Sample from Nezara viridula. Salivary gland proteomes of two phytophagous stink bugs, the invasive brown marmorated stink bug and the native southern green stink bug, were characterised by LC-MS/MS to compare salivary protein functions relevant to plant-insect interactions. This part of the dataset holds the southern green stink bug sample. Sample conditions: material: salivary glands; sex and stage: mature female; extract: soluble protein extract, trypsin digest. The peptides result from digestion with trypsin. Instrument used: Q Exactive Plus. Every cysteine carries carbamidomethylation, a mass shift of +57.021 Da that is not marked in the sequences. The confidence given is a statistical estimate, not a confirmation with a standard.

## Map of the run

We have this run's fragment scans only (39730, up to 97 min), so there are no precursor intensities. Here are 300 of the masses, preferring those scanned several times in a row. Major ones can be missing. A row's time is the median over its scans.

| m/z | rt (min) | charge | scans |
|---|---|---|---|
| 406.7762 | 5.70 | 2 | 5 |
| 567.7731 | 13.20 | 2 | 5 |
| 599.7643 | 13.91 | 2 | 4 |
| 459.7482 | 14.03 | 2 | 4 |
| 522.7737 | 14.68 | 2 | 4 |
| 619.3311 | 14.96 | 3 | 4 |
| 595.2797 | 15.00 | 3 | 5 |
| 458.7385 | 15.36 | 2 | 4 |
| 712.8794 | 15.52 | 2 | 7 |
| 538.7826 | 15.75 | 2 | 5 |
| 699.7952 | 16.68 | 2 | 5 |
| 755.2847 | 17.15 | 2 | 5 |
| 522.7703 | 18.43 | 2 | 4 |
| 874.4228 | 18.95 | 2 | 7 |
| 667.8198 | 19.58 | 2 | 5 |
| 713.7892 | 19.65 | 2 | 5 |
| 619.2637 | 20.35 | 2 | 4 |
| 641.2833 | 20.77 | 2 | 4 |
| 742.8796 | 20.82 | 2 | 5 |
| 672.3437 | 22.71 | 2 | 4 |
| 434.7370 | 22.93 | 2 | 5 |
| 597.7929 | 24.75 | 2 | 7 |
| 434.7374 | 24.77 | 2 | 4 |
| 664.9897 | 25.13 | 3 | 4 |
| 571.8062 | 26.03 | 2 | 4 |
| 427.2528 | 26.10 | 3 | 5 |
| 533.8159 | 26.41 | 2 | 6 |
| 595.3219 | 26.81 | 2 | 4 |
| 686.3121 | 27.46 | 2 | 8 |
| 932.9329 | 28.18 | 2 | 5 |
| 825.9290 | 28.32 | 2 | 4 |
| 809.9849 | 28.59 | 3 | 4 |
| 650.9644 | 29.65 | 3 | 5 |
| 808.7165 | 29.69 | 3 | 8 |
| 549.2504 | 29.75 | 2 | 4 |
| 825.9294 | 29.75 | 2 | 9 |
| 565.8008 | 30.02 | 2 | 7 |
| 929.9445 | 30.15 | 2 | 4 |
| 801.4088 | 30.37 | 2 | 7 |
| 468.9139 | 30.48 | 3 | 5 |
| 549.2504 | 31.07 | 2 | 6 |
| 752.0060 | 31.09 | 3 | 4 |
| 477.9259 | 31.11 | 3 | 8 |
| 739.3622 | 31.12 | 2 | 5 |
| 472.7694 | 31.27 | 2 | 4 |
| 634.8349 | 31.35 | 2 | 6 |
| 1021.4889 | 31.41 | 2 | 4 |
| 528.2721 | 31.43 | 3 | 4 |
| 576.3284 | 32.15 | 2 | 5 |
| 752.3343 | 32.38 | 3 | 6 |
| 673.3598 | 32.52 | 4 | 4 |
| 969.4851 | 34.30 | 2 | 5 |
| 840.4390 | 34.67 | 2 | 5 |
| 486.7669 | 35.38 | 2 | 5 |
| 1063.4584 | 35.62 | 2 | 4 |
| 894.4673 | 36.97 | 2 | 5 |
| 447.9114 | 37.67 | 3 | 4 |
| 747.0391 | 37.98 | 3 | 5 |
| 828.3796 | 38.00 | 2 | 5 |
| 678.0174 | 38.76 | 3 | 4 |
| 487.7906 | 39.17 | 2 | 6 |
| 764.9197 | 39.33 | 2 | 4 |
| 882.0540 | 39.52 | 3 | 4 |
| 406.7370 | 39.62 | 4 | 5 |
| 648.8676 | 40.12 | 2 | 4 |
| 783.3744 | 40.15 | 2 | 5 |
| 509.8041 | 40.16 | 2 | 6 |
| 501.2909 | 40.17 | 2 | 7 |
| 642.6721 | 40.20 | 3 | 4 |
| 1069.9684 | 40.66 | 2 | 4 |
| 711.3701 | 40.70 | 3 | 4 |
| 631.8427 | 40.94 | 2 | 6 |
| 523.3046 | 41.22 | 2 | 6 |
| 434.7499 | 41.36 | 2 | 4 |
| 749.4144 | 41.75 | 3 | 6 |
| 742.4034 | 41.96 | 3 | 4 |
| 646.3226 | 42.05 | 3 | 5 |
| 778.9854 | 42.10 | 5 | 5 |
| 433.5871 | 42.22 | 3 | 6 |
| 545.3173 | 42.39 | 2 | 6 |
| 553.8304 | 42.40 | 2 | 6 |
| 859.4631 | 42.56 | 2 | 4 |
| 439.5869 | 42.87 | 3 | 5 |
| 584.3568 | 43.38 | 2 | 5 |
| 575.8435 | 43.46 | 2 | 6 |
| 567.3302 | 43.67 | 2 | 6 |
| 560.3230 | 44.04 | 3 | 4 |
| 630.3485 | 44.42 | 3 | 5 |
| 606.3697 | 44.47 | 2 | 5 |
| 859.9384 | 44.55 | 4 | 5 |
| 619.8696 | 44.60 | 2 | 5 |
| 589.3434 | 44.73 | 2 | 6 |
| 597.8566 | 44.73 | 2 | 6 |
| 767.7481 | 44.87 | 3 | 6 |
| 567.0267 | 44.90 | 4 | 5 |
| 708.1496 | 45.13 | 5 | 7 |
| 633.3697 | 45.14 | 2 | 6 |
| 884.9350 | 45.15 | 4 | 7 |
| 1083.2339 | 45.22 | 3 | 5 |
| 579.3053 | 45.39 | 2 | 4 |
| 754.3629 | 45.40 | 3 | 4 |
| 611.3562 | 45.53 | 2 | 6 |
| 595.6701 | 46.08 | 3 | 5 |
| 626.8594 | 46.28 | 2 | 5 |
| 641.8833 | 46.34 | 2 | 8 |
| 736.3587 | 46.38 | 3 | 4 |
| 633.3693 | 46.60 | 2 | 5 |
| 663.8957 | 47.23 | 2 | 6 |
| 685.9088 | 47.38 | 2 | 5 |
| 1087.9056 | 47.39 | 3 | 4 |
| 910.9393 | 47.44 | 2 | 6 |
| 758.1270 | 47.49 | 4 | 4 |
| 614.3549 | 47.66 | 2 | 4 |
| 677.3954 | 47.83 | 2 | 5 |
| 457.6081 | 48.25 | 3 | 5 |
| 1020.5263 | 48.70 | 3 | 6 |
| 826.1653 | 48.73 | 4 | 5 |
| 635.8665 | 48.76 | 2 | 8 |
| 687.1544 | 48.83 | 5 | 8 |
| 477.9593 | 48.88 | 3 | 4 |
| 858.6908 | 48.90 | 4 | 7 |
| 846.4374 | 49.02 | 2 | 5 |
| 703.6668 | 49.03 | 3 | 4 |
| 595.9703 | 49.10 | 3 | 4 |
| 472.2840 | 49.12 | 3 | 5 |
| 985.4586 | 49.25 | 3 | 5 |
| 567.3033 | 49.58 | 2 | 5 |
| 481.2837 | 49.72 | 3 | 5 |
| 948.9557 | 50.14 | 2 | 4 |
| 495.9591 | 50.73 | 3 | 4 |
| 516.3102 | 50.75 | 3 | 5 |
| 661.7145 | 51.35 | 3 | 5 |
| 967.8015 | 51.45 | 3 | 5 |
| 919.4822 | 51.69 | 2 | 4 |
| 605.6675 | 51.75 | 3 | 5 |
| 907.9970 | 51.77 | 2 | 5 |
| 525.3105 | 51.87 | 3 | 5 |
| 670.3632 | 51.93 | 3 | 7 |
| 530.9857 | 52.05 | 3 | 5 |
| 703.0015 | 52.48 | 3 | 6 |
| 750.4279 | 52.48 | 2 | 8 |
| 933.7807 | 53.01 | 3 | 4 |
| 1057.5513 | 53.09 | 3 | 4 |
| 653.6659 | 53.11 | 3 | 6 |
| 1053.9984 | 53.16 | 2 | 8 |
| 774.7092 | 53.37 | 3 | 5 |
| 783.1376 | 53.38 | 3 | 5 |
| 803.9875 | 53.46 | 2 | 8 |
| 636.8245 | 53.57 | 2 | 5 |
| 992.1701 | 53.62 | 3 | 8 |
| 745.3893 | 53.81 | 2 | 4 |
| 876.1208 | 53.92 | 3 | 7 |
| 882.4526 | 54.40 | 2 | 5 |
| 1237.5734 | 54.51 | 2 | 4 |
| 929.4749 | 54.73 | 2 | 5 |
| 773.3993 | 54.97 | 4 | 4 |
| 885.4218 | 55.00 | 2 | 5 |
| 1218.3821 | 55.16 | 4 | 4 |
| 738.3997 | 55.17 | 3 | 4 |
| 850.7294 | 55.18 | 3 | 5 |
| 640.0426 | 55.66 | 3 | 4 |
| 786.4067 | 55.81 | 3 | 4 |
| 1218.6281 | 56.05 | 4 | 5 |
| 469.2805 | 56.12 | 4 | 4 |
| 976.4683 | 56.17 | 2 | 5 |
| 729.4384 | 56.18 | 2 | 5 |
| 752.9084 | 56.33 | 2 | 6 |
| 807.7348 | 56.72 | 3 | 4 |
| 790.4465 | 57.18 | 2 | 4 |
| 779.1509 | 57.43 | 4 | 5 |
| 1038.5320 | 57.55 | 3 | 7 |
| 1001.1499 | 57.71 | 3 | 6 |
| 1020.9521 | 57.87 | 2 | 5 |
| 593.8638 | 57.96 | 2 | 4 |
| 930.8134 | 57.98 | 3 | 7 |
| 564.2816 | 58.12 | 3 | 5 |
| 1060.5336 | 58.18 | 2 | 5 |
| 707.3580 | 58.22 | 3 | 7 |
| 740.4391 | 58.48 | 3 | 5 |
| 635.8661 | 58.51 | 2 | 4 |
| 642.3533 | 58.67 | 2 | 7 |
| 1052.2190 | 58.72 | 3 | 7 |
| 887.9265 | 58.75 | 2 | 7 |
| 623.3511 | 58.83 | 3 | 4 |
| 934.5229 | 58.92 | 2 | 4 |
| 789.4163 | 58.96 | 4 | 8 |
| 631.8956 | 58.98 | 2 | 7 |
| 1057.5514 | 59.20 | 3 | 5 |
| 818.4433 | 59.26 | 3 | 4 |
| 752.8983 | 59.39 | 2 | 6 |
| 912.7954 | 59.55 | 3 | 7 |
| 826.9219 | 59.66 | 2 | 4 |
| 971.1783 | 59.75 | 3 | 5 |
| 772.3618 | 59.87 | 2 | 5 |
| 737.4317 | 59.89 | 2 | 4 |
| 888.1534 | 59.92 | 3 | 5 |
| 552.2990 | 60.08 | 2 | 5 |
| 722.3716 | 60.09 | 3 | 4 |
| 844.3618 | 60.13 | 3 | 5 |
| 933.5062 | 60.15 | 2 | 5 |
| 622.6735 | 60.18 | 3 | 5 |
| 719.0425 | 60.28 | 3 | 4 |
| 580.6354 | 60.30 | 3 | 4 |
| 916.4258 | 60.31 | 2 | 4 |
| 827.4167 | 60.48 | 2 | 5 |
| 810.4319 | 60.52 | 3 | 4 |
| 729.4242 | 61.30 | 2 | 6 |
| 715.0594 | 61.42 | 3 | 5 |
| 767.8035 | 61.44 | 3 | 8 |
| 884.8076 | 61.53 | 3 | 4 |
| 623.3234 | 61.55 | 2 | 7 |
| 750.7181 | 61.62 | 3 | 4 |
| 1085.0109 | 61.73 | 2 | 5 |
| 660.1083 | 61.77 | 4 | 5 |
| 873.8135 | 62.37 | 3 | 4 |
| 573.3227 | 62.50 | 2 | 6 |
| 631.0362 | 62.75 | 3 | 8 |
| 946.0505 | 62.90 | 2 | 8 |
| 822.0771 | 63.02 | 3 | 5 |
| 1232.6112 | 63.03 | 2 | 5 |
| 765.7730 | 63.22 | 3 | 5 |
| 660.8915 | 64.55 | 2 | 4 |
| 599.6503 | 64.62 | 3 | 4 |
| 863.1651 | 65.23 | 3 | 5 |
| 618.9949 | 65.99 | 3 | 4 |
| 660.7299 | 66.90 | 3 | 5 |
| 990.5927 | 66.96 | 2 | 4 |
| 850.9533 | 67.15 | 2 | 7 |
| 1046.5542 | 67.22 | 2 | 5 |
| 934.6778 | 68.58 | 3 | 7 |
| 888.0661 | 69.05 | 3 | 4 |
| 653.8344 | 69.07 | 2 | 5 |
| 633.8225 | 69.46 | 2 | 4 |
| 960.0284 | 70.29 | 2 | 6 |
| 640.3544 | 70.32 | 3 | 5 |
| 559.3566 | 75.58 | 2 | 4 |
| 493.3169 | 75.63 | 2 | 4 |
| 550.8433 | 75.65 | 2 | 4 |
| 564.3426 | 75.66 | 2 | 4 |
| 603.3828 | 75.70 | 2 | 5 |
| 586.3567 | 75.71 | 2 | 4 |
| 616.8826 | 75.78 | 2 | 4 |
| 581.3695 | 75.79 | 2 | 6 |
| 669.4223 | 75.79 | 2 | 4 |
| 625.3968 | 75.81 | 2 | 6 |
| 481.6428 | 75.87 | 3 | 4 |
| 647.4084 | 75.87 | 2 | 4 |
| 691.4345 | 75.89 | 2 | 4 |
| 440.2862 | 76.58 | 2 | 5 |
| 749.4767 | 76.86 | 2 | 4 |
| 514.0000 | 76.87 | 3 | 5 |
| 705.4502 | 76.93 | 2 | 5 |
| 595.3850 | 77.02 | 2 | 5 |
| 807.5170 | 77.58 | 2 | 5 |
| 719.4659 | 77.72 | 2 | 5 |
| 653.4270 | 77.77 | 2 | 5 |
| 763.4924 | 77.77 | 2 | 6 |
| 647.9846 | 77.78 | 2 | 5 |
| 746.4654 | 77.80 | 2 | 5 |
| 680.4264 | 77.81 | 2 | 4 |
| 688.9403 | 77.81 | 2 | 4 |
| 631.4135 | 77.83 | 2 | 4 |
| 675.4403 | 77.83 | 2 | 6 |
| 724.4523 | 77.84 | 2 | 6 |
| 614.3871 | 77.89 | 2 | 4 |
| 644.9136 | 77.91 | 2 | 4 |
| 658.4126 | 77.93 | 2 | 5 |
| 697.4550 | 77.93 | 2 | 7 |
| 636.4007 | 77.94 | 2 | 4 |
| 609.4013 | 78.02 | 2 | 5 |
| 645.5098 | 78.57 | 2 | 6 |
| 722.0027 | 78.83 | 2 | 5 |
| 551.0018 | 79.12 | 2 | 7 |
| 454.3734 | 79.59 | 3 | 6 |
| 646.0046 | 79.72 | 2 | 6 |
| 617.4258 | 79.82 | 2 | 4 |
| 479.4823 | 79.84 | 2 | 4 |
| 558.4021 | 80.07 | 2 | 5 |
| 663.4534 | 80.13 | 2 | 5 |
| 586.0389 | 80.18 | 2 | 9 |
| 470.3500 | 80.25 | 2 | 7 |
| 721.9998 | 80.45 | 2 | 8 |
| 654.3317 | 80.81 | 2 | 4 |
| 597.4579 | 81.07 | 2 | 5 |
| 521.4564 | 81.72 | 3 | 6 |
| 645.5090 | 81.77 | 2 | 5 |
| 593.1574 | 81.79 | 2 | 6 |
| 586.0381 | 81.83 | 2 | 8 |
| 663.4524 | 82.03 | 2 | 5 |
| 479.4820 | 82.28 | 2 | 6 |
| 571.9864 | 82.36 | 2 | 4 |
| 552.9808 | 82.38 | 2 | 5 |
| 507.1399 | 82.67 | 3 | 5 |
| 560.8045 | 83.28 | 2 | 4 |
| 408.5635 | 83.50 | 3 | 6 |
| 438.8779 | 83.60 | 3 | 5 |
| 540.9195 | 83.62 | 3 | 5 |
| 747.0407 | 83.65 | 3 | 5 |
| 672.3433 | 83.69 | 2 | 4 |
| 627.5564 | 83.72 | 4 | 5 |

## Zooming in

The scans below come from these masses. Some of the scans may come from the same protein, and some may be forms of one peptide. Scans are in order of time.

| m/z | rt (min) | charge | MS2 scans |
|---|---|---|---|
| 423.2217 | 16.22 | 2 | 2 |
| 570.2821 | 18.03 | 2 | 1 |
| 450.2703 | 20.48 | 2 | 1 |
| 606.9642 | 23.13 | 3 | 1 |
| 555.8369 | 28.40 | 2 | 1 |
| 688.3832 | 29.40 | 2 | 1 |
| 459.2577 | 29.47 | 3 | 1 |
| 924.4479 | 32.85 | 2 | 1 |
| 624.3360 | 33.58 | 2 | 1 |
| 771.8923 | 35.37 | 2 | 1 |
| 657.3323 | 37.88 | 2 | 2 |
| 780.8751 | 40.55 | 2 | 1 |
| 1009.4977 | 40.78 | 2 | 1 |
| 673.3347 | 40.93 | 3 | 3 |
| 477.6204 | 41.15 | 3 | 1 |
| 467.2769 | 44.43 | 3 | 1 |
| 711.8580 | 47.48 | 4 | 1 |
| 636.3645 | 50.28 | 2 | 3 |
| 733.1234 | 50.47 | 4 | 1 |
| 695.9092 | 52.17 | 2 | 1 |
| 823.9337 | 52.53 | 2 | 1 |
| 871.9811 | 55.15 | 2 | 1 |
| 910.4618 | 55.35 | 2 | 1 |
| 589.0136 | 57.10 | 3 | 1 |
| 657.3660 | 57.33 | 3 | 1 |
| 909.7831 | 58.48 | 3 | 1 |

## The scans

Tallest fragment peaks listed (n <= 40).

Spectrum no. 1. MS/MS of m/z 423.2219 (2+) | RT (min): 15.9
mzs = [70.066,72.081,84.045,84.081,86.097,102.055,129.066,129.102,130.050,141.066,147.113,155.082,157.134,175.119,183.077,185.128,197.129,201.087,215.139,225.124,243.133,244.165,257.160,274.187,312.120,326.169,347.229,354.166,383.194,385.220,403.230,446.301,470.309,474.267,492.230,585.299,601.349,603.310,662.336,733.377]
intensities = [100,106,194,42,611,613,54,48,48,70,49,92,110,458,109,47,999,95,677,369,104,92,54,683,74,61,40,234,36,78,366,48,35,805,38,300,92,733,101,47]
What it could be:
  ELEAEVR [0.99]
Source protein: Elongation factor 1-delta (NEZAVI_LOCUS14175, A0A9P0HRN8)
Marked peaks:
y(1) 175.119
y(2) 274.187
y(3) 403.230
y(4) 474.267
y(5) 603.310
b(2) 243.133
y(2)-NH3 257.160
y(3)-H2O 385.220
y(5)-H2O 585.299
b(2)-H2O 225.124
b(3)-H2O 354.166
a(1) 102.055
a(2) 215.139
int EA-H2O 183.077
int EA 201.087
imm V 72.081
imm E-H2O 84.045
imm L/I 86.097

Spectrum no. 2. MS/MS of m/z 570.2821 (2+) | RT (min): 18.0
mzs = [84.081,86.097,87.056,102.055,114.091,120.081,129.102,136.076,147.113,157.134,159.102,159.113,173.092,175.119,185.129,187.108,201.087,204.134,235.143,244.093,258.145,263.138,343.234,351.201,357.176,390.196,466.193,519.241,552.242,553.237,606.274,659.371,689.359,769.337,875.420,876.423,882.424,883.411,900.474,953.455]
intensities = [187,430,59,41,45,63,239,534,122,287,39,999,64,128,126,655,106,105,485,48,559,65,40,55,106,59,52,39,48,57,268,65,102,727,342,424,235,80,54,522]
What it could be:
  SVAIYSEQDK [0.99]
Source protein: Pyruvate carboxylase (NEZAVI_LOCUS3157, A0A9P0GZW9)
Marked peaks:
y(1) 147.113
y(3) 390.196
y(4) 519.241
y(5) 606.274
y(6) 769.337
y(7) 882.424
y(8) 953.455
b(2) 187.108
b(3) 258.145
y(1)-H2O 129.102
a(2) 159.113
int AI-CO 157.134
int AI 185.129
int QD 244.093
imm K-NH3 84.081
imm L/I 86.097
imm E 102.055
imm Y 136.076

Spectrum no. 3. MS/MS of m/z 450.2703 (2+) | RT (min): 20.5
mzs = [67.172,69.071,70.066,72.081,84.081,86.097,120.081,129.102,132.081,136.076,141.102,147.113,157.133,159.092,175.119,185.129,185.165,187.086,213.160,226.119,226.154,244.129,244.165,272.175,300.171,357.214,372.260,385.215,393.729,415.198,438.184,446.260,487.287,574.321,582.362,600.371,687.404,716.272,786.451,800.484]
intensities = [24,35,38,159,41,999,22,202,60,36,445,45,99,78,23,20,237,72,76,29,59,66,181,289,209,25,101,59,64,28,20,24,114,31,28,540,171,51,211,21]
What it could be:
  IWLDKPK [0.99]
Source protein: Elongation factor 1-delta (NEZAVI_LOCUS14175, A0A9P0HRN8)
Marked peaks:
y(1) 147.113
y(2) 244.165
y(3) 372.260
y(4) 487.287
y(5) 600.371
y(6) 786.451
y(6)++ 393.729
b(2) 300.171
y(1)-H2O 129.102
y(2)-H2O 226.154
y(5)-H2O 582.362
y(6)-NH3++ 385.215
a(2) 272.175
int DK 244.129
int LDK 357.214
int WLD 415.198
imm P 70.066
imm K-NH3 84.081
imm L/I 86.097
imm W 159.092

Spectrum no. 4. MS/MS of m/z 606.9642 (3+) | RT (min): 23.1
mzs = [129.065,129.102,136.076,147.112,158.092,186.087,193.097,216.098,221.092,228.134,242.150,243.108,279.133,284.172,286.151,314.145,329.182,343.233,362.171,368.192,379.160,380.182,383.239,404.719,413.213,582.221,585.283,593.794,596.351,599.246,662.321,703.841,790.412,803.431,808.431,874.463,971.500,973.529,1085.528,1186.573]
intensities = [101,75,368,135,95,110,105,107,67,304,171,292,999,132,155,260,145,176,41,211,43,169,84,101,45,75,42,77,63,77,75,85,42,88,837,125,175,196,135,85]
What it could be:
  GANAVGYTNYPDNVVHK [0.99]
Source protein: Pyruvate carboxylase (NEZAVI_LOCUS3157, A0A9P0GZW9)
Marked peaks:
y(1) 147.112
y(2) 284.172
y(3) 383.239
y(5) 596.351
y(7) 808.431
y(7)++ 404.719
y(8) 971.500
y(9) 1085.528
y(10) 1186.573
y(10)++ 593.794
y(12)++ 703.841
b(2) 129.065
b(3) 243.108
b(4) 314.145
b(5) 413.213
y(1)-H2O 129.102
y(7)-H2O 790.412
y(10)-NH3++ 585.283
a(4) 286.151
int AN-CO 158.092
int AN 186.087
int GY-CO 193.097
int TN 216.098
int GY 221.092
int AVG 228.134
int YTN 379.160
int PDNVVH 662.321
imm Y 136.076

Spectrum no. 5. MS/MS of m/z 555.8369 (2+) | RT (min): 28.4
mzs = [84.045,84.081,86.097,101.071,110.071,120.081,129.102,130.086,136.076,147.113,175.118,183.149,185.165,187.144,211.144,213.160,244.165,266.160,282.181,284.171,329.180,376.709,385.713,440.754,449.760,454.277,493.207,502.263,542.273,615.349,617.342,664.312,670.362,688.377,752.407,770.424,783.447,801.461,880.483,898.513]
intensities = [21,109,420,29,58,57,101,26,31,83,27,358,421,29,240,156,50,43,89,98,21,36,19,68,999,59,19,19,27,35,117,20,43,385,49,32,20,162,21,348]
What it could be:
  LVPLAYGIHK [0.99]
Source protein: Elongation factor 1-delta (NEZAVI_LOCUS14175, A0A9P0HRN8)
Marked peaks:
y(1) 147.113
y(2) 284.171
y(4) 454.277
y(5) 617.342
y(6) 688.377
y(7) 801.461
y(8) 898.513
y(8)++ 449.760
b(2) 213.160
y(1)-H2O 129.102
y(1)-NH3 130.086
y(2)-H2O 266.160
a(2) 185.165
int PL-CO 183.149
int PL 211.144
int PLA 282.181
int PLAYG 502.263
int PLAYGI 615.349
imm K-NH3 84.081
imm L/I 86.097
imm H 110.071
imm Y 136.076

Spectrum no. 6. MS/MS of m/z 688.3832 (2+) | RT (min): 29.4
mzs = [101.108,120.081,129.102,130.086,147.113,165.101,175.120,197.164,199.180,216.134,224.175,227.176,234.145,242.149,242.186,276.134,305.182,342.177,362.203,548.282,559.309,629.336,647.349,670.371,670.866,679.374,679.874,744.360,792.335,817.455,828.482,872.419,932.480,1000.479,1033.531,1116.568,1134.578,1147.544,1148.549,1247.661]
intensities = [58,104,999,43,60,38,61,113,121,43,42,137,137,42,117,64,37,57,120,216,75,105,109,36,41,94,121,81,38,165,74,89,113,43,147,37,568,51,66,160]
What it could be:
  KITTDGLVWGASK [0.99]
Source protein: Elongation factor 1-delta (NEZAVI_LOCUS14175, A0A9P0HRN8)
Marked peaks:
y(1) 147.113
y(2) 234.145
y(3) 305.182
y(4) 362.203
y(5) 548.282
y(6) 647.349
y(8) 817.455
y(9) 932.480
y(10) 1033.531
y(11) 1134.578
y(12) 1247.661
b(2) 242.186
b(5) 559.309
b(8) 828.482
y(1)-H2O 129.102
y(1)-NH3 130.086
y(2)-H2O 216.134
y(6)-H2O 629.336
y(11)-H2O 1116.568
b(2)-H2O 224.175
a(1) 101.108
prec-H2O++ 679.374
prec-NH3++ 679.874
Probable co-eluting peptide: LLFQQDGPSNVR (2+), giving y(1) 175.120, b(2) 227.176, y(7) 744.360, y(8) 872.419, y(9) 1000.479, y(10) 1147.544

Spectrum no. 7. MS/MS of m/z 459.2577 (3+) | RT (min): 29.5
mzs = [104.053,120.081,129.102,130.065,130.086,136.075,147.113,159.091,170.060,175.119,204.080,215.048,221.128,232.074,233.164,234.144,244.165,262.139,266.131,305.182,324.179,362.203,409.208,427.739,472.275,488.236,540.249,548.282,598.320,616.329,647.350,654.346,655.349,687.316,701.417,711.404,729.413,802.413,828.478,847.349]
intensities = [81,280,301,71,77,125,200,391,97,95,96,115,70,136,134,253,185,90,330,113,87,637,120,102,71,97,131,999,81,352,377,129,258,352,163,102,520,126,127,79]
The same neutral mass as scan 6, at another charge and at about the same time. The peaks in common include that scan's b(8), y(1), y(2), y(3), y(4), y(5) and y(6).
What it could be:
  KITTDGLVWGASK [0.99]
Source protein: Elongation factor 1-delta (NEZAVI_LOCUS14175, A0A9P0HRN8)
Marked peaks:
y(1) 147.113
y(2) 234.144
y(3) 305.182
y(4) 362.203
y(5) 548.282
y(6) 647.350
y(6)++ 324.179
b(6) 616.329
b(7) 729.413
b(8) 828.478
y(1)-H2O 129.102
y(1)-NH3 130.086
y(5)-NH3++ 266.131
b(6)-H2O 598.320
b(7)-H2O 711.404
a(7) 701.417
imm W 159.091
Probable co-eluting peptide: ACFMFDK (2+), giving b(2) 232.074, y(2) 262.139, y(3) 409.208, y(4) 540.249, y(5) 687.316, y(6) 847.349

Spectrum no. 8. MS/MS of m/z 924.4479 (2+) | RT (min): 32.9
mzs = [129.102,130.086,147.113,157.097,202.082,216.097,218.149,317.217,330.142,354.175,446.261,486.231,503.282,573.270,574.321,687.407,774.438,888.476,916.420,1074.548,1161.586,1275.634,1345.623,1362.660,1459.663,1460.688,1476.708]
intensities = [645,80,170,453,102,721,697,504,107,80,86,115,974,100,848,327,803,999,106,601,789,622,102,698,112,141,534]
What it could be:
  GVSQNSNSWNSLAGEVAK [0.99]
Source protein: Elongation factor 1-delta (NEZAVI_LOCUS14175, A0A9P0HRN8)
Marked peaks:
y(1) 147.113
y(2) 218.149
y(3) 317.217
y(4) 446.261
y(5) 503.282
y(6) 574.321
y(7) 687.407
y(8) 774.438
y(9) 888.476
y(10) 1074.548
y(11) 1161.586
y(12) 1275.634
y(13) 1362.660
y(14) 1476.708
b(2) 157.097
b(5) 486.231
b(6) 573.270
b(13) 1345.623
y(1)-NH3 130.086
y(14)-NH3 1459.663
b(4)-H2O 354.175
a(2) 129.102
int NS 202.082
int SQ 216.097
int SQN 330.142

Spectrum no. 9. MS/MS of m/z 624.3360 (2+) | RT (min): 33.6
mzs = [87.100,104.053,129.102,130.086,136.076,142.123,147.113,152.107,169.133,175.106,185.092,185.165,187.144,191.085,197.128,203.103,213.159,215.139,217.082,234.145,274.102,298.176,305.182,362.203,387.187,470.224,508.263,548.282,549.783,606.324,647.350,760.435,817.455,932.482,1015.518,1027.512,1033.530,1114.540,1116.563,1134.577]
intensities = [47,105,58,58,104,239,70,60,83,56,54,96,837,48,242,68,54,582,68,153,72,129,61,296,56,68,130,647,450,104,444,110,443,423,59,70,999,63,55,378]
Compared with scan 7, this peptide measures about 128.09 Da lighter. Recurring here: scan 7's y(1), y(2), y(3), y(4), y(5) and y(6).
What it could be:
  ITTDGLVWGASK [0.99]
Source protein: Elongation factor 1-delta (NEZAVI_LOCUS14175, A0A9P0HRN8)
Marked peaks:
y(1) 147.113
y(2) 234.145
y(3) 305.182
y(4) 362.203
y(5) 548.282
y(6) 647.350
y(7) 760.435
y(8) 817.455
y(9) 932.482
y(10) 1033.530
y(11) 1134.577
b(2) 215.139
y(1)-H2O 129.102
y(1)-NH3 130.086
y(10)-H2O 1015.518
y(10)-H2O++ 508.263
y(11)-H2O 1116.563
b(2)-H2O 197.128
b(3)-H2O 298.176
b(5)-H2O 470.224
a(2) 187.144
int TT-CO 175.106
int TT-H2O 185.092
int LV-CO 185.165
int TT 203.103
int LV 213.159
int TD 217.082
int TDG 274.102
int TDGL 387.187

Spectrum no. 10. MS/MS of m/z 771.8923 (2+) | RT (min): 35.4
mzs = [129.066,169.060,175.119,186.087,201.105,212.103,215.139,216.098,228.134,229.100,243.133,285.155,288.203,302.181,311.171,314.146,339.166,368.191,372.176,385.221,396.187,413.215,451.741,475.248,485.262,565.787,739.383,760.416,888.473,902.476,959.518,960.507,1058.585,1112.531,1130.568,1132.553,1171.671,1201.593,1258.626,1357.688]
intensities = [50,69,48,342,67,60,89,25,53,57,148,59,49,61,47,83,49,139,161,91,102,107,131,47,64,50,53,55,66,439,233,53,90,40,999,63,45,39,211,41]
What it could be:
  GQVGAPMPGTVMEIR [0.99]
Source protein: Pyruvate carboxylase (NEZAVI_LOCUS3157, A0A9P0GZW9)
Marked peaks:
y(1) 175.119
y(2) 288.203
y(8) 902.476
y(8)++ 451.741
y(10) 1130.568
y(10)++ 565.787
y(12) 1258.626
y(13) 1357.688
b(2) 186.087
b(3) 285.155
b(5) 413.215
b(2)-NH3 169.060
b(5)-NH3 396.187
a(5) 385.221
int GA 129.066
int PM-CO 201.105
int EI-CO 215.139
int QV 228.134
int PM 229.100
int EI 243.133

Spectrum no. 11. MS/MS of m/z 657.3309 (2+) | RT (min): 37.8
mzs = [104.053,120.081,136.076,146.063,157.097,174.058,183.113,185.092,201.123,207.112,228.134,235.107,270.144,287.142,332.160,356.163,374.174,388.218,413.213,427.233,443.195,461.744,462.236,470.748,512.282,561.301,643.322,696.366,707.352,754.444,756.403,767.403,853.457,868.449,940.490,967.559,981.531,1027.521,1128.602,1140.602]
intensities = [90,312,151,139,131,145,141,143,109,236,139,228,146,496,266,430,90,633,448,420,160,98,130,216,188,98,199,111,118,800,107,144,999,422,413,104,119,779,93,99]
What it could be:
  [Acetyl]-MISSPLMVHEK [0.99]
Source protein: Elongation factor 1-delta (NEZAVI_LOCUS14175, A0A9P0HRN8)
Marked peaks:
y(3) 413.213
y(4) 512.282
y(5) 643.322
y(6) 756.403
y(7) 853.457
y(7)++ 427.233
y(8) 940.490
y(8)++ 470.748
y(9) 1027.521
y(10) 1140.602
b(1) 174.058
b(2) 287.142
b(3) 374.174
y(8)-H2O++ 461.744
y(8)-NH3++ 462.236
b(3)-H2O 356.163
b(4)-H2O 443.195
a(1) 146.063
int SP-CO 157.097
int IS-H2O 183.113
int SP 185.092
int IS 201.123
int PLMVHE 707.352
imm M 104.053
Probable co-eluting peptide: AYLNVPLGVPSGK (2+), giving b(2) 235.107, y(4) 388.218, b(5) 561.301, y(8) 754.444, y(10) 967.559

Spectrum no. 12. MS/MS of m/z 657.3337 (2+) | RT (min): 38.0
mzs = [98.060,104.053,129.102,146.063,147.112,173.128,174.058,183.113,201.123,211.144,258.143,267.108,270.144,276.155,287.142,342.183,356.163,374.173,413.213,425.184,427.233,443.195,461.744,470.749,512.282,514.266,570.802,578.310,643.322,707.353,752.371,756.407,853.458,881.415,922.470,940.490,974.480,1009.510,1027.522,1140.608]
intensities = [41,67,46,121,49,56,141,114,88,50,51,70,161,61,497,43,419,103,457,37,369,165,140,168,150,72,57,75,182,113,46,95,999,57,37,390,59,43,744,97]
Same precursor as scan 11 and at about the same time. Shared peaks include scan 11's y(5), y(6), y(7), y(7)++, y(8), y(8)++, y(9) and y(10).
What it could be:
  [Acetyl]-MISSPLMVHEK [0.99]
Source protein: Elongation factor 1-delta (NEZAVI_LOCUS14175, A0A9P0HRN8)
Marked peaks:
y(1) 147.112
y(2) 276.155
y(3) 413.213
y(4) 512.282
y(5) 643.322
y(6) 756.407
y(7) 853.458
y(7)++ 427.233
y(8) 940.490
y(8)++ 470.749
y(9) 1027.522
y(9)++ 514.266
y(10) 1140.608
y(10)++ 570.802
b(1) 174.058
b(2) 287.142
b(3) 374.173
y(1)-H2O 129.102
y(2)-H2O 258.143
y(8)-H2O++ 461.744
y(9)-H2O 1009.510
b(3)-H2O 356.163
b(4)-H2O 443.195
a(1) 146.063
int IS-CO 173.128
int IS-H2O 183.113
int IS 201.123
int PL 211.144
int HE 267.108
int PLM 342.183
int PLMVH 578.310
int PLMVHE 707.353
imm M 104.053

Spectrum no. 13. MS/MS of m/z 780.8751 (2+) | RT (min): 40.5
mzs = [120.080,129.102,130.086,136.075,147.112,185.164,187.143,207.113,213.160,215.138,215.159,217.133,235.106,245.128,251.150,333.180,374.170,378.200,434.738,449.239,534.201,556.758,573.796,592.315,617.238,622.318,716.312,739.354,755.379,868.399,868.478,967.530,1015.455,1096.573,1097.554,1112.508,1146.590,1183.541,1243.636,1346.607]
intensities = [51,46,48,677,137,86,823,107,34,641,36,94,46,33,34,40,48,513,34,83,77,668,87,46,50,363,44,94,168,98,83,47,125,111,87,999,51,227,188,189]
What it could be:
  TLYAPFECTVTMK [0.99]
Source protein: Pyruvate carboxylase (NEZAVI_LOCUS3157, A0A9P0GZW9)
Marked peaks:
y(1) 147.112
y(8) 1015.455
y(9) 1112.508
y(9)++ 556.758
y(10) 1183.541
y(11) 1346.607
b(2) 215.138
b(3) 378.200
b(4) 449.239
y(1)-H2O 129.102
y(1)-NH3 130.086
a(2) 187.143
int YA-CO 207.113
int PF-CO 217.133
int YA 235.106
int PF 245.128
int PFE 374.170
int PFEC 534.201
imm F 120.080
imm Y 136.075
Probable co-eluting peptide: HLINNYIVEPPQVCVSSLEK (3+), giving b(2) 251.150, b(5) 592.315, b(6) 755.379, b(8) 967.530, b(9) 1096.573, y(11) 1243.636

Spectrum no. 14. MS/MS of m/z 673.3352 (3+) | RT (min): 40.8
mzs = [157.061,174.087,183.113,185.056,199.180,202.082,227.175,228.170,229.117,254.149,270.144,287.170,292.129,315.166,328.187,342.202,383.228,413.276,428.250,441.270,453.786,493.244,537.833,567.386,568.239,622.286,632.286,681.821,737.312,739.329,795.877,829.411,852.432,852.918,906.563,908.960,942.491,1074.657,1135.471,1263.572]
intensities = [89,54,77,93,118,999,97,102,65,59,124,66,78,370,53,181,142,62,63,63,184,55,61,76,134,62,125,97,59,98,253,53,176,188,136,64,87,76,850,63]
What it could be:
  SNIILDVKPWDDETNMK [0.99]
Source protein: Elongation factor 1-delta (NEZAVI_LOCUS14175, A0A9P0HRN8)
Marked peaks:
y(4) 493.244
y(5) 622.286
y(6) 737.312
y(9) 1135.471
y(9)++ 568.239
y(10) 1263.572
y(10)++ 632.286
y(11)++ 681.821
y(12)++ 739.329
y(13)++ 795.877
y(15)++ 908.960
b(2) 202.082
b(3) 315.166
b(4) 428.250
b(2)-NH3 185.056
a(2) 174.087
a(3) 287.170
int II-CO 199.180
int II 227.175
int VK 228.170
int LD 229.117
int LDV 328.187
int ILD 342.202
int ILDV 441.270

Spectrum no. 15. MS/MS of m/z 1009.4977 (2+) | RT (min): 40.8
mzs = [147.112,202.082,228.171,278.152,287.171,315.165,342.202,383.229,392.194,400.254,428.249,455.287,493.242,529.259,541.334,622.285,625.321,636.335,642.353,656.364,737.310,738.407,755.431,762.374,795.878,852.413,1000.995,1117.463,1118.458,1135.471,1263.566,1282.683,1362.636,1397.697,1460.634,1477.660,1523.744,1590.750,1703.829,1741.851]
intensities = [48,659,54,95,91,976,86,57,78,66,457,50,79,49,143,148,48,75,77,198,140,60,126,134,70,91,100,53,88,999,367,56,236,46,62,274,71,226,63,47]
Same neutral mass as scan 14, in a different charge state and at about the same time. The peaks in common include that scan's b(3), b(4), y(4), y(5), y(6), y(9), y(10) and y(13)++.
What it could be:
  SNIILDVKPWDDETNMK [0.99]
Source protein: Elongation factor 1-delta (NEZAVI_LOCUS14175, A0A9P0HRN8)
Marked peaks:
y(1) 147.112
y(2) 278.152
y(3) 392.194
y(4) 493.242
y(5) 622.285
y(6) 737.310
y(9) 1135.471
y(10) 1263.566
y(11) 1362.636
y(12) 1477.660
y(13) 1590.750
y(13)++ 795.878
y(14) 1703.829
y(14)++ 852.413
b(2) 202.082
b(3) 315.165
b(4) 428.249
b(5) 541.334
b(6) 656.364
b(7) 755.431
y(9)-H2O 1117.463
y(9)-NH3 1118.458
y(12)-NH3 1460.634
b(7)-NH3 738.407
a(3) 287.171
a(4) 400.254
prec-NH3++ 1000.995
int VK 228.171
int ILD 342.202
int IILD 455.287

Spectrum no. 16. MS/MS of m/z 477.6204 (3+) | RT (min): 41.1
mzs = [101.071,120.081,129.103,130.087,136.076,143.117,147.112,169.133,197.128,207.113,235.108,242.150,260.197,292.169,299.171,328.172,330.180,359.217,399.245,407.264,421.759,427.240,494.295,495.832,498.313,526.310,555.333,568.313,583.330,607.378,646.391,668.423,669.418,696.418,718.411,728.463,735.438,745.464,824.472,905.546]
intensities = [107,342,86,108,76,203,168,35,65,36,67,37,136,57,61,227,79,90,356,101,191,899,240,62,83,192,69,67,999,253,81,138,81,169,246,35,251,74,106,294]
What it could be:
  RGNVVGIQLSFLK [0.75]
  other [0.25]
Marked peaks:
y(1) 147.112
y(2) 260.197
y(3) 407.264
y(4) 494.295
y(5) 607.378
y(6) 735.438
y(8) 905.546
b(3) 328.172
b(4) 427.240
b(5) 526.310
b(6) 583.330
b(6)++ 292.169
b(7) 696.418
b(8) 824.472
y(1)-H2O 129.103
y(1)-NH3 130.087
y(6)-NH3 718.411
y(6)-H2O++ 359.217
a(4) 399.245
a(5) 498.313
a(6) 555.333
a(7) 668.423
int SF-CO 207.113
int SF 235.108
int IQ 242.150
int GIQ 299.171
imm Q 101.071
imm F 120.081

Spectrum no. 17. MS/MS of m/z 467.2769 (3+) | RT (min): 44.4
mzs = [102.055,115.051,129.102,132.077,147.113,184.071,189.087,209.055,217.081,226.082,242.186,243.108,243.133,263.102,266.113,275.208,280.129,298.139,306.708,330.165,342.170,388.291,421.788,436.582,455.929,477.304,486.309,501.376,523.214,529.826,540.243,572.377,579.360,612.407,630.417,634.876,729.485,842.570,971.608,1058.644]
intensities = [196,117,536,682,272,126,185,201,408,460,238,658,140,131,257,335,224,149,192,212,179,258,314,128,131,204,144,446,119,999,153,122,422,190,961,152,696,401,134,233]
What it could be:
  NQVSELVELLKK [0.99]
Source protein: Elongation factor 1-delta (NEZAVI_LOCUS14175, A0A9P0HRN8)
Marked peaks:
y(1) 147.113
y(2) 275.208
y(3) 388.291
y(4) 501.376
y(5) 630.417
y(6) 729.485
y(7) 842.570
y(7)++ 421.788
y(8) 971.608
y(8)++ 486.309
y(9) 1058.644
y(9)++ 529.826
y(10)++ 579.360
b(2) 243.108
y(1)-H2O 129.102
y(5)-H2O 612.407
y(5)-H2O++ 306.708
y(8)-H2O++ 477.304
y(11)-NH3++ 634.876
b(2)-NH3 226.082
b(5)-H2O 540.243
int SE-CO 189.087
int SE 217.081
int LK 242.186
int EL 243.133
int SEL 330.165
imm E 102.055

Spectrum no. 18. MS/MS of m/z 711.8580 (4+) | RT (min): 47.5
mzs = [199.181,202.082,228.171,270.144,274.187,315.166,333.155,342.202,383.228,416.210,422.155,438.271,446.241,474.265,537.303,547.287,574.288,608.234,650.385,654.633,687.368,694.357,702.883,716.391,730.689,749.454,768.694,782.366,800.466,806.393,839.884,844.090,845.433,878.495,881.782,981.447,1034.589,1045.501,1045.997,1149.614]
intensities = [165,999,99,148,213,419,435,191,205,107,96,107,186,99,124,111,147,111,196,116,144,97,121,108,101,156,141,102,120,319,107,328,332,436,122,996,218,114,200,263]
Relative to scan 14, the neutral mass is about 826.42 Da heavier. The peaks in common include that scan's b(2) and b(3). Moved by the same mass, divided by the ion's charge: that scan's y(9)++ to 981.447 (y(16)++ here), y(10)++ to 1045.501 (y(17)++ here).
What it could be:
  SNIILDVKPWDDETNMKELEAEVR [0.99]
Source protein: Elongation factor 1-delta (NEZAVI_LOCUS14175, A0A9P0HRN8)
Marked peaks:
y(2) 274.187
y(4) 474.265
y(6) 716.391
y(7) 845.433
y(13)++ 782.366
y(14)++ 839.884
y(16)++ 981.447
y(16)+++ 654.633
y(17)++ 1045.501
y(19)+++ 768.694
y(20)+++ 806.393
y(21)+++ 844.090
y(22)+++ 881.782
b(2) 202.082
b(3) 315.166
b(10)-NH3 1149.614
int VK 228.171
int ILD 342.202
y(17)++ M+1 1045.997

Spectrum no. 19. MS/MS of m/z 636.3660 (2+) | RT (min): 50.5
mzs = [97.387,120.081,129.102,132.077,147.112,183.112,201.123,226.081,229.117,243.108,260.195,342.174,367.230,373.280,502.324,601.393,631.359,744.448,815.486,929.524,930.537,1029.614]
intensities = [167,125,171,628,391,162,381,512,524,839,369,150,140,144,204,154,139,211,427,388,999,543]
Relative to scan 17, the neutral mass is about 128.09 Da lighter. Recurring here: that scan's b(2) and y(1). Moved by the same mass: scan 17's y(3) to 260.195 (y(2) here), y(4) to 373.280 (y(3) here), y(5) to 502.324 (y(4) here), y(6) to 601.393 (y(5) here), y(9) to 930.537 (y(8) here).
What it could be:
  NQVSELVELLK [0.99]
Source protein: Elongation factor 1-delta (NEZAVI_LOCUS14175, A0A9P0HRN8)
Marked peaks:
y(1) 147.112
y(2) 260.195
y(3) 373.280
y(4) 502.324
y(5) 601.393
y(8) 930.537
y(9) 1029.614
b(2) 243.108
b(3) 342.174
y(1)-H2O 129.102
b(2)-NH3 226.081
int VE-CO 201.123
int VE 229.117

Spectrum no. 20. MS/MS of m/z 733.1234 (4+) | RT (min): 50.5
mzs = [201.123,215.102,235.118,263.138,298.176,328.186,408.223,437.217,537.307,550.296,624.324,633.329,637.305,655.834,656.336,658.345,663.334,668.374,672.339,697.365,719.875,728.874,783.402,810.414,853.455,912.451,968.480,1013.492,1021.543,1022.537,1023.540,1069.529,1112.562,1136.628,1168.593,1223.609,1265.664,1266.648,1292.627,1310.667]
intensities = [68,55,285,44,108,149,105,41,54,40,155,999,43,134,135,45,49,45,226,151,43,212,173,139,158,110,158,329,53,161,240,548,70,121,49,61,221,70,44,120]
What it could be:
  HPHATDKDVISAALYPTVTEDFLNFK [0.90]
Source protein: Pyruvate carboxylase (NEZAVI_LOCUS3157, A0A9P0GZW9)
Marked peaks:
y(3) 408.223
y(5) 668.374
y(6) 783.402
y(7) 912.451
y(8) 1013.492
y(9) 1112.562
y(11) 1310.667
y(11)++ 655.834
b(2) 235.118
b(7)+++ 263.138
b(13)++ 672.339
b(14)++ 728.874
b(15)++ 810.414
b(13)-H2O++ 663.334
b(14)-H2O++ 719.875
int PTV 298.176
int DVI 328.186
y(11)++ M+1 656.336

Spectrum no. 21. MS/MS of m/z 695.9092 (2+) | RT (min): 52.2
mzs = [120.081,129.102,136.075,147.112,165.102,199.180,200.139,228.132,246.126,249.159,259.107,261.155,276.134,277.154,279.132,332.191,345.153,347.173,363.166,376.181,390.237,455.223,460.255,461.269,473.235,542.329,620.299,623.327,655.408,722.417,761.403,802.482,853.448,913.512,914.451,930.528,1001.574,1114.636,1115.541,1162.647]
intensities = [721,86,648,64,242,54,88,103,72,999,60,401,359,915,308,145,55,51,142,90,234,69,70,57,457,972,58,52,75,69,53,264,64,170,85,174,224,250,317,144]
What it could be:
  YLLAQFIPIANK [0.99]
Source protein: Conserved oligomeric Golgi complex subunit 1 (NEZAVI_LOCUS5578, A0A9P0EIU5)
Marked peaks:
y(1) 147.112
y(2) 261.155
y(3) 332.191
y(5) 542.329
y(6) 655.408
y(7) 802.482
y(8) 930.528
y(9) 1001.574
b(2) 277.154
b(3) 390.237
b(4) 461.269
y(1)-H2O 129.102
y(8)-NH3 913.512
a(2) 249.159
int QF 276.134
int AQF 347.173
int LAQF 460.255
imm F 120.081
imm Y 136.075

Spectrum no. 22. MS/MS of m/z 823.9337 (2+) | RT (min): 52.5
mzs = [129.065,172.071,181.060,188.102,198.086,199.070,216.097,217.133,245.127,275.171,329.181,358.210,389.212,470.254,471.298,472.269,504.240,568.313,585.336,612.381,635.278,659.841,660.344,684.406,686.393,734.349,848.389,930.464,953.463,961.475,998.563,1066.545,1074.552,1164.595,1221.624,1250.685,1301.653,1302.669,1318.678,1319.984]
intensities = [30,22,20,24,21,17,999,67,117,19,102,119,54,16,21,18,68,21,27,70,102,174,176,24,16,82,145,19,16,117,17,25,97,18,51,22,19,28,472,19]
What it could be:
  TNIPFLLNVMDNQK [0.99]
Source protein: Pyruvate carboxylase (NEZAVI_LOCUS3157, A0A9P0GZW9)
Marked peaks:
y(2) 275.171
y(3) 389.212
y(4) 504.240
y(5) 635.278
y(6) 734.349
y(7) 848.389
y(8) 961.475
y(9) 1074.552
y(10) 1221.624
y(11) 1318.678
y(11)++ 659.841
b(2) 216.097
b(3) 329.181
b(6) 686.393
y(11)-NH3 1301.653
b(2)-H2O 198.086
b(2)-NH3 199.070
a(2) 188.102
int PF-CO 217.133
int PF 245.127
int IPF 358.210
int IPFL 471.298
int PFLLN 585.336
int PFLLNV 684.406
y(11)++ M+1 660.344

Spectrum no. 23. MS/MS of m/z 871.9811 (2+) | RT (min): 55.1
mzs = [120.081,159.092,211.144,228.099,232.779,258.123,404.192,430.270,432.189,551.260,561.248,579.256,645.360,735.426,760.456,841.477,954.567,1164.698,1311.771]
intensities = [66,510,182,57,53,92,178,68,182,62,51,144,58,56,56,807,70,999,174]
What it could be:
  SSAWFPLIPVTNPVSK [0.90]
Source protein: Conserved oligomeric Golgi complex subunit 1 (NEZAVI_LOCUS5578, A0A9P0EIU5)
Marked peaks:
y(4) 430.270
y(6) 645.360
y(8) 841.477
y(9) 954.567
y(11) 1164.698
y(12) 1311.771
b(4) 432.189
b(5) 579.256
b(3)-H2O 228.099
b(5)-H2O 561.248
a(4) 404.192
a(5) 551.260
int PL 211.144
int AW 258.123
imm F 120.081
imm W 159.092

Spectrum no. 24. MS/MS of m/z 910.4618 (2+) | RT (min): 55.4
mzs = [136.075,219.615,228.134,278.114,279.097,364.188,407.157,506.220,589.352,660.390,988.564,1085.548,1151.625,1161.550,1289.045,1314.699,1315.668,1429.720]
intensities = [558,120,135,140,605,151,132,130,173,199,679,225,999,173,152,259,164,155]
What it could be:
  YDLNYYTNLATELVK [0.90]
Source protein: Pyruvate carboxylase (NEZAVI_LOCUS3157, A0A9P0GZW9)
Marked peaks:
y(5) 589.352
y(6) 660.390
y(9) 988.564
y(10) 1151.625
y(11) 1314.699
b(2) 279.097
b(4) 506.220
a(3) 364.188
int LN 228.134
int NY 278.114
imm Y 136.075

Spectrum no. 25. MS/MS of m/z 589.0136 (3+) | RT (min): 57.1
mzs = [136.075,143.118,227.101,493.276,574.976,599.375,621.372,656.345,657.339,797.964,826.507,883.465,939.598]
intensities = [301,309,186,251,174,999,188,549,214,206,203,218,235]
What it could be:
  GLPPVQAYLNIPEIIK [0.90]
Source protein: Pyruvate carboxylase (NEZAVI_LOCUS3157, A0A9P0GZW9)
Marked peaks:
y(5) 599.375
y(7) 826.507
y(8) 939.598
y(14)++ 797.964
a(2) 143.118
int PE 227.101
int PPVQA 493.276
int PPVQAY 656.345
imm Y 136.075

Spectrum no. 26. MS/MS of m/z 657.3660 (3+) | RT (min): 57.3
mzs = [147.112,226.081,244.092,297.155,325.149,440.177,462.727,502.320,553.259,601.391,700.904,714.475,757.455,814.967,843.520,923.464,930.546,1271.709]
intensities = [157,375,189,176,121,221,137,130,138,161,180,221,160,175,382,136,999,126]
Compared with scan 19, this peptide measures about 698.36 Da heavier. The peaks in common include scan 19's y(1), y(4), y(5) and y(8).
What it could be:
  ENVDLKNQVSELVELLK [0.99]
Source protein: Elongation factor 1-delta (NEZAVI_LOCUS14175, A0A9P0HRN8)
Marked peaks:
y(1) 147.112
y(4) 502.320
y(5) 601.391
y(6) 714.475
y(7) 843.520
y(8) 930.546
y(11) 1271.709
b(2) 244.092
b(2)-H2O 226.081
b(3)-H2O 325.149
b(4)-H2O 440.177
b(5)-H2O 553.259
b(8)-H2O 923.464
b(8)-NH3++ 462.727

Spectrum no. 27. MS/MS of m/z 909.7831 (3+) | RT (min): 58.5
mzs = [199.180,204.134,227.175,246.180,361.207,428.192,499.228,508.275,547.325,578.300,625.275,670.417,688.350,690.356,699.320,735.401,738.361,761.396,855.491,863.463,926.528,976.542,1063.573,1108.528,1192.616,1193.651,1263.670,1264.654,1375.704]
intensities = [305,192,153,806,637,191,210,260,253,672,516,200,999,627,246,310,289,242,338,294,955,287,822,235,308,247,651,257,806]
What it could be:
  LINAYDTSSPLCQAESLQNLFDVK at M+1 [0.90]
Source protein: Conserved oligomeric Golgi complex subunit 1 (NEZAVI_LOCUS5578, A0A9P0EIU5)
Marked peaks:
y(2) 246.180
y(3) 361.207
y(4) 508.275
y(6) 735.401
y(7) 863.463
y(8) 976.542
y(9) 1063.573
y(10) 1192.616
b(2) 227.175
a(2) 199.180
int PLCQ 499.228

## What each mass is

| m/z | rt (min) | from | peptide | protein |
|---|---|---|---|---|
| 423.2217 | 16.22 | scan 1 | ELEAEVR | Elongation factor 1-delta (A0A9P0HRN8) |
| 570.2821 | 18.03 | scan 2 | SVAIYSEQDK | Pyruvate carboxylase (A0A9P0GZW9) |
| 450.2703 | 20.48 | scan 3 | IWLDKPK | Elongation factor 1-delta (A0A9P0HRN8) |
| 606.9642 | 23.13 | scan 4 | GANAVGYTNYPDNVVHK | Pyruvate carboxylase (A0A9P0GZW9) |
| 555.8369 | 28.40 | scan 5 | LVPLAYGIHK | Elongation factor 1-delta (A0A9P0HRN8) |
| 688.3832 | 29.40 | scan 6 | KITTDGLVWGASK | Elongation factor 1-delta (A0A9P0HRN8) |
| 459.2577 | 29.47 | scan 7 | KITTDGLVWGASK | Elongation factor 1-delta (A0A9P0HRN8) |
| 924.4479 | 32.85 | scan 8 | GVSQNSNSWNSLAGEVAK | Elongation factor 1-delta (A0A9P0HRN8) |
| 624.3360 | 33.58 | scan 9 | ITTDGLVWGASK | Elongation factor 1-delta (A0A9P0HRN8) |
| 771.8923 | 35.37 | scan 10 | GQVGAPMPGTVMEIR | Pyruvate carboxylase (A0A9P0GZW9) |
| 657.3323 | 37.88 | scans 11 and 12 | [Acetyl]-MISSPLMVHEK | Elongation factor 1-delta (A0A9P0HRN8) |
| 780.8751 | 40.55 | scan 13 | TLYAPFECTVTMK | Pyruvate carboxylase (A0A9P0GZW9) |
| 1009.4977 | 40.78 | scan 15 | SNIILDVKPWDDETNMK | Elongation factor 1-delta (A0A9P0HRN8) |
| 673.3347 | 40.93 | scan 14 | SNIILDVKPWDDETNMK | Elongation factor 1-delta (A0A9P0HRN8) |
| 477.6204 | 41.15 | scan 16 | RGNVVGIQLSFLK (uncertain) | - |
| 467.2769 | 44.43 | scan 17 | NQVSELVELLKK | Elongation factor 1-delta (A0A9P0HRN8) |
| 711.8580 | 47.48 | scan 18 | SNIILDVKPWDDETNMKELEAEVR | Elongation factor 1-delta (A0A9P0HRN8) |
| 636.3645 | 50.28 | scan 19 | NQVSELVELLK | Elongation factor 1-delta (A0A9P0HRN8) |
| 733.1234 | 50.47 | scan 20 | HPHATDKDVISAALYPTVTEDFLNFK | Pyruvate carboxylase (A0A9P0GZW9) |
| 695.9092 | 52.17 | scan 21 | YLLAQFIPIANK | Conserved oligomeric Golgi complex subunit 1 (A0A9P0EIU5) |
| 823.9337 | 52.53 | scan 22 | TNIPFLLNVMDNQK | Pyruvate carboxylase (A0A9P0GZW9) |
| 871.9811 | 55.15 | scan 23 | SSAWFPLIPVTNPVSK | Conserved oligomeric Golgi complex subunit 1 (A0A9P0EIU5) |
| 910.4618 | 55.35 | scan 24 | YDLNYYTNLATELVK | Pyruvate carboxylase (A0A9P0GZW9) |
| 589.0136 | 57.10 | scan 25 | GLPPVQAYLNIPEIIK | Pyruvate carboxylase (A0A9P0GZW9) |
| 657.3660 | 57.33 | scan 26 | ENVDLKNQVSELVELLK | Elongation factor 1-delta (A0A9P0HRN8) |
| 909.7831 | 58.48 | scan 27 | LINAYDTSSPLCQAESLQNLFDVK at M+1 | Conserved oligomeric Golgi complex subunit 1 (A0A9P0EIU5) |

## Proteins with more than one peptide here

- Scans 1, 3, 5, 6, 7, 8, 9, 11, 12, 14, 15, 17, 18, 19 and 26: 12 peptides of Elongation factor 1-delta (NEZAVI_LOCUS14175, A0A9P0HRN8). These scans cover residues 1-18, 256-273, 309-326 and 406-452 of its 491 residues.
- Scans 2, 4, 10, 13, 20, 22, 24 and 25: 8 peptides of Pyruvate carboxylase (NEZAVI_LOCUS3157, A0A9P0GZW9). These scans cover residues 71-80, 97-112, 465-478, 665-681, 738-752, 863-875, 1018-1043 and 1130-1144 of its 1198 residues.
- Scans 21, 23 and 27: 3 peptides of Conserved oligomeric Golgi complex subunit 1 (NEZAVI_LOCUS5578, A0A9P0EIU5). These scans cover residues 673-708 and 783-798 of its 838 residues.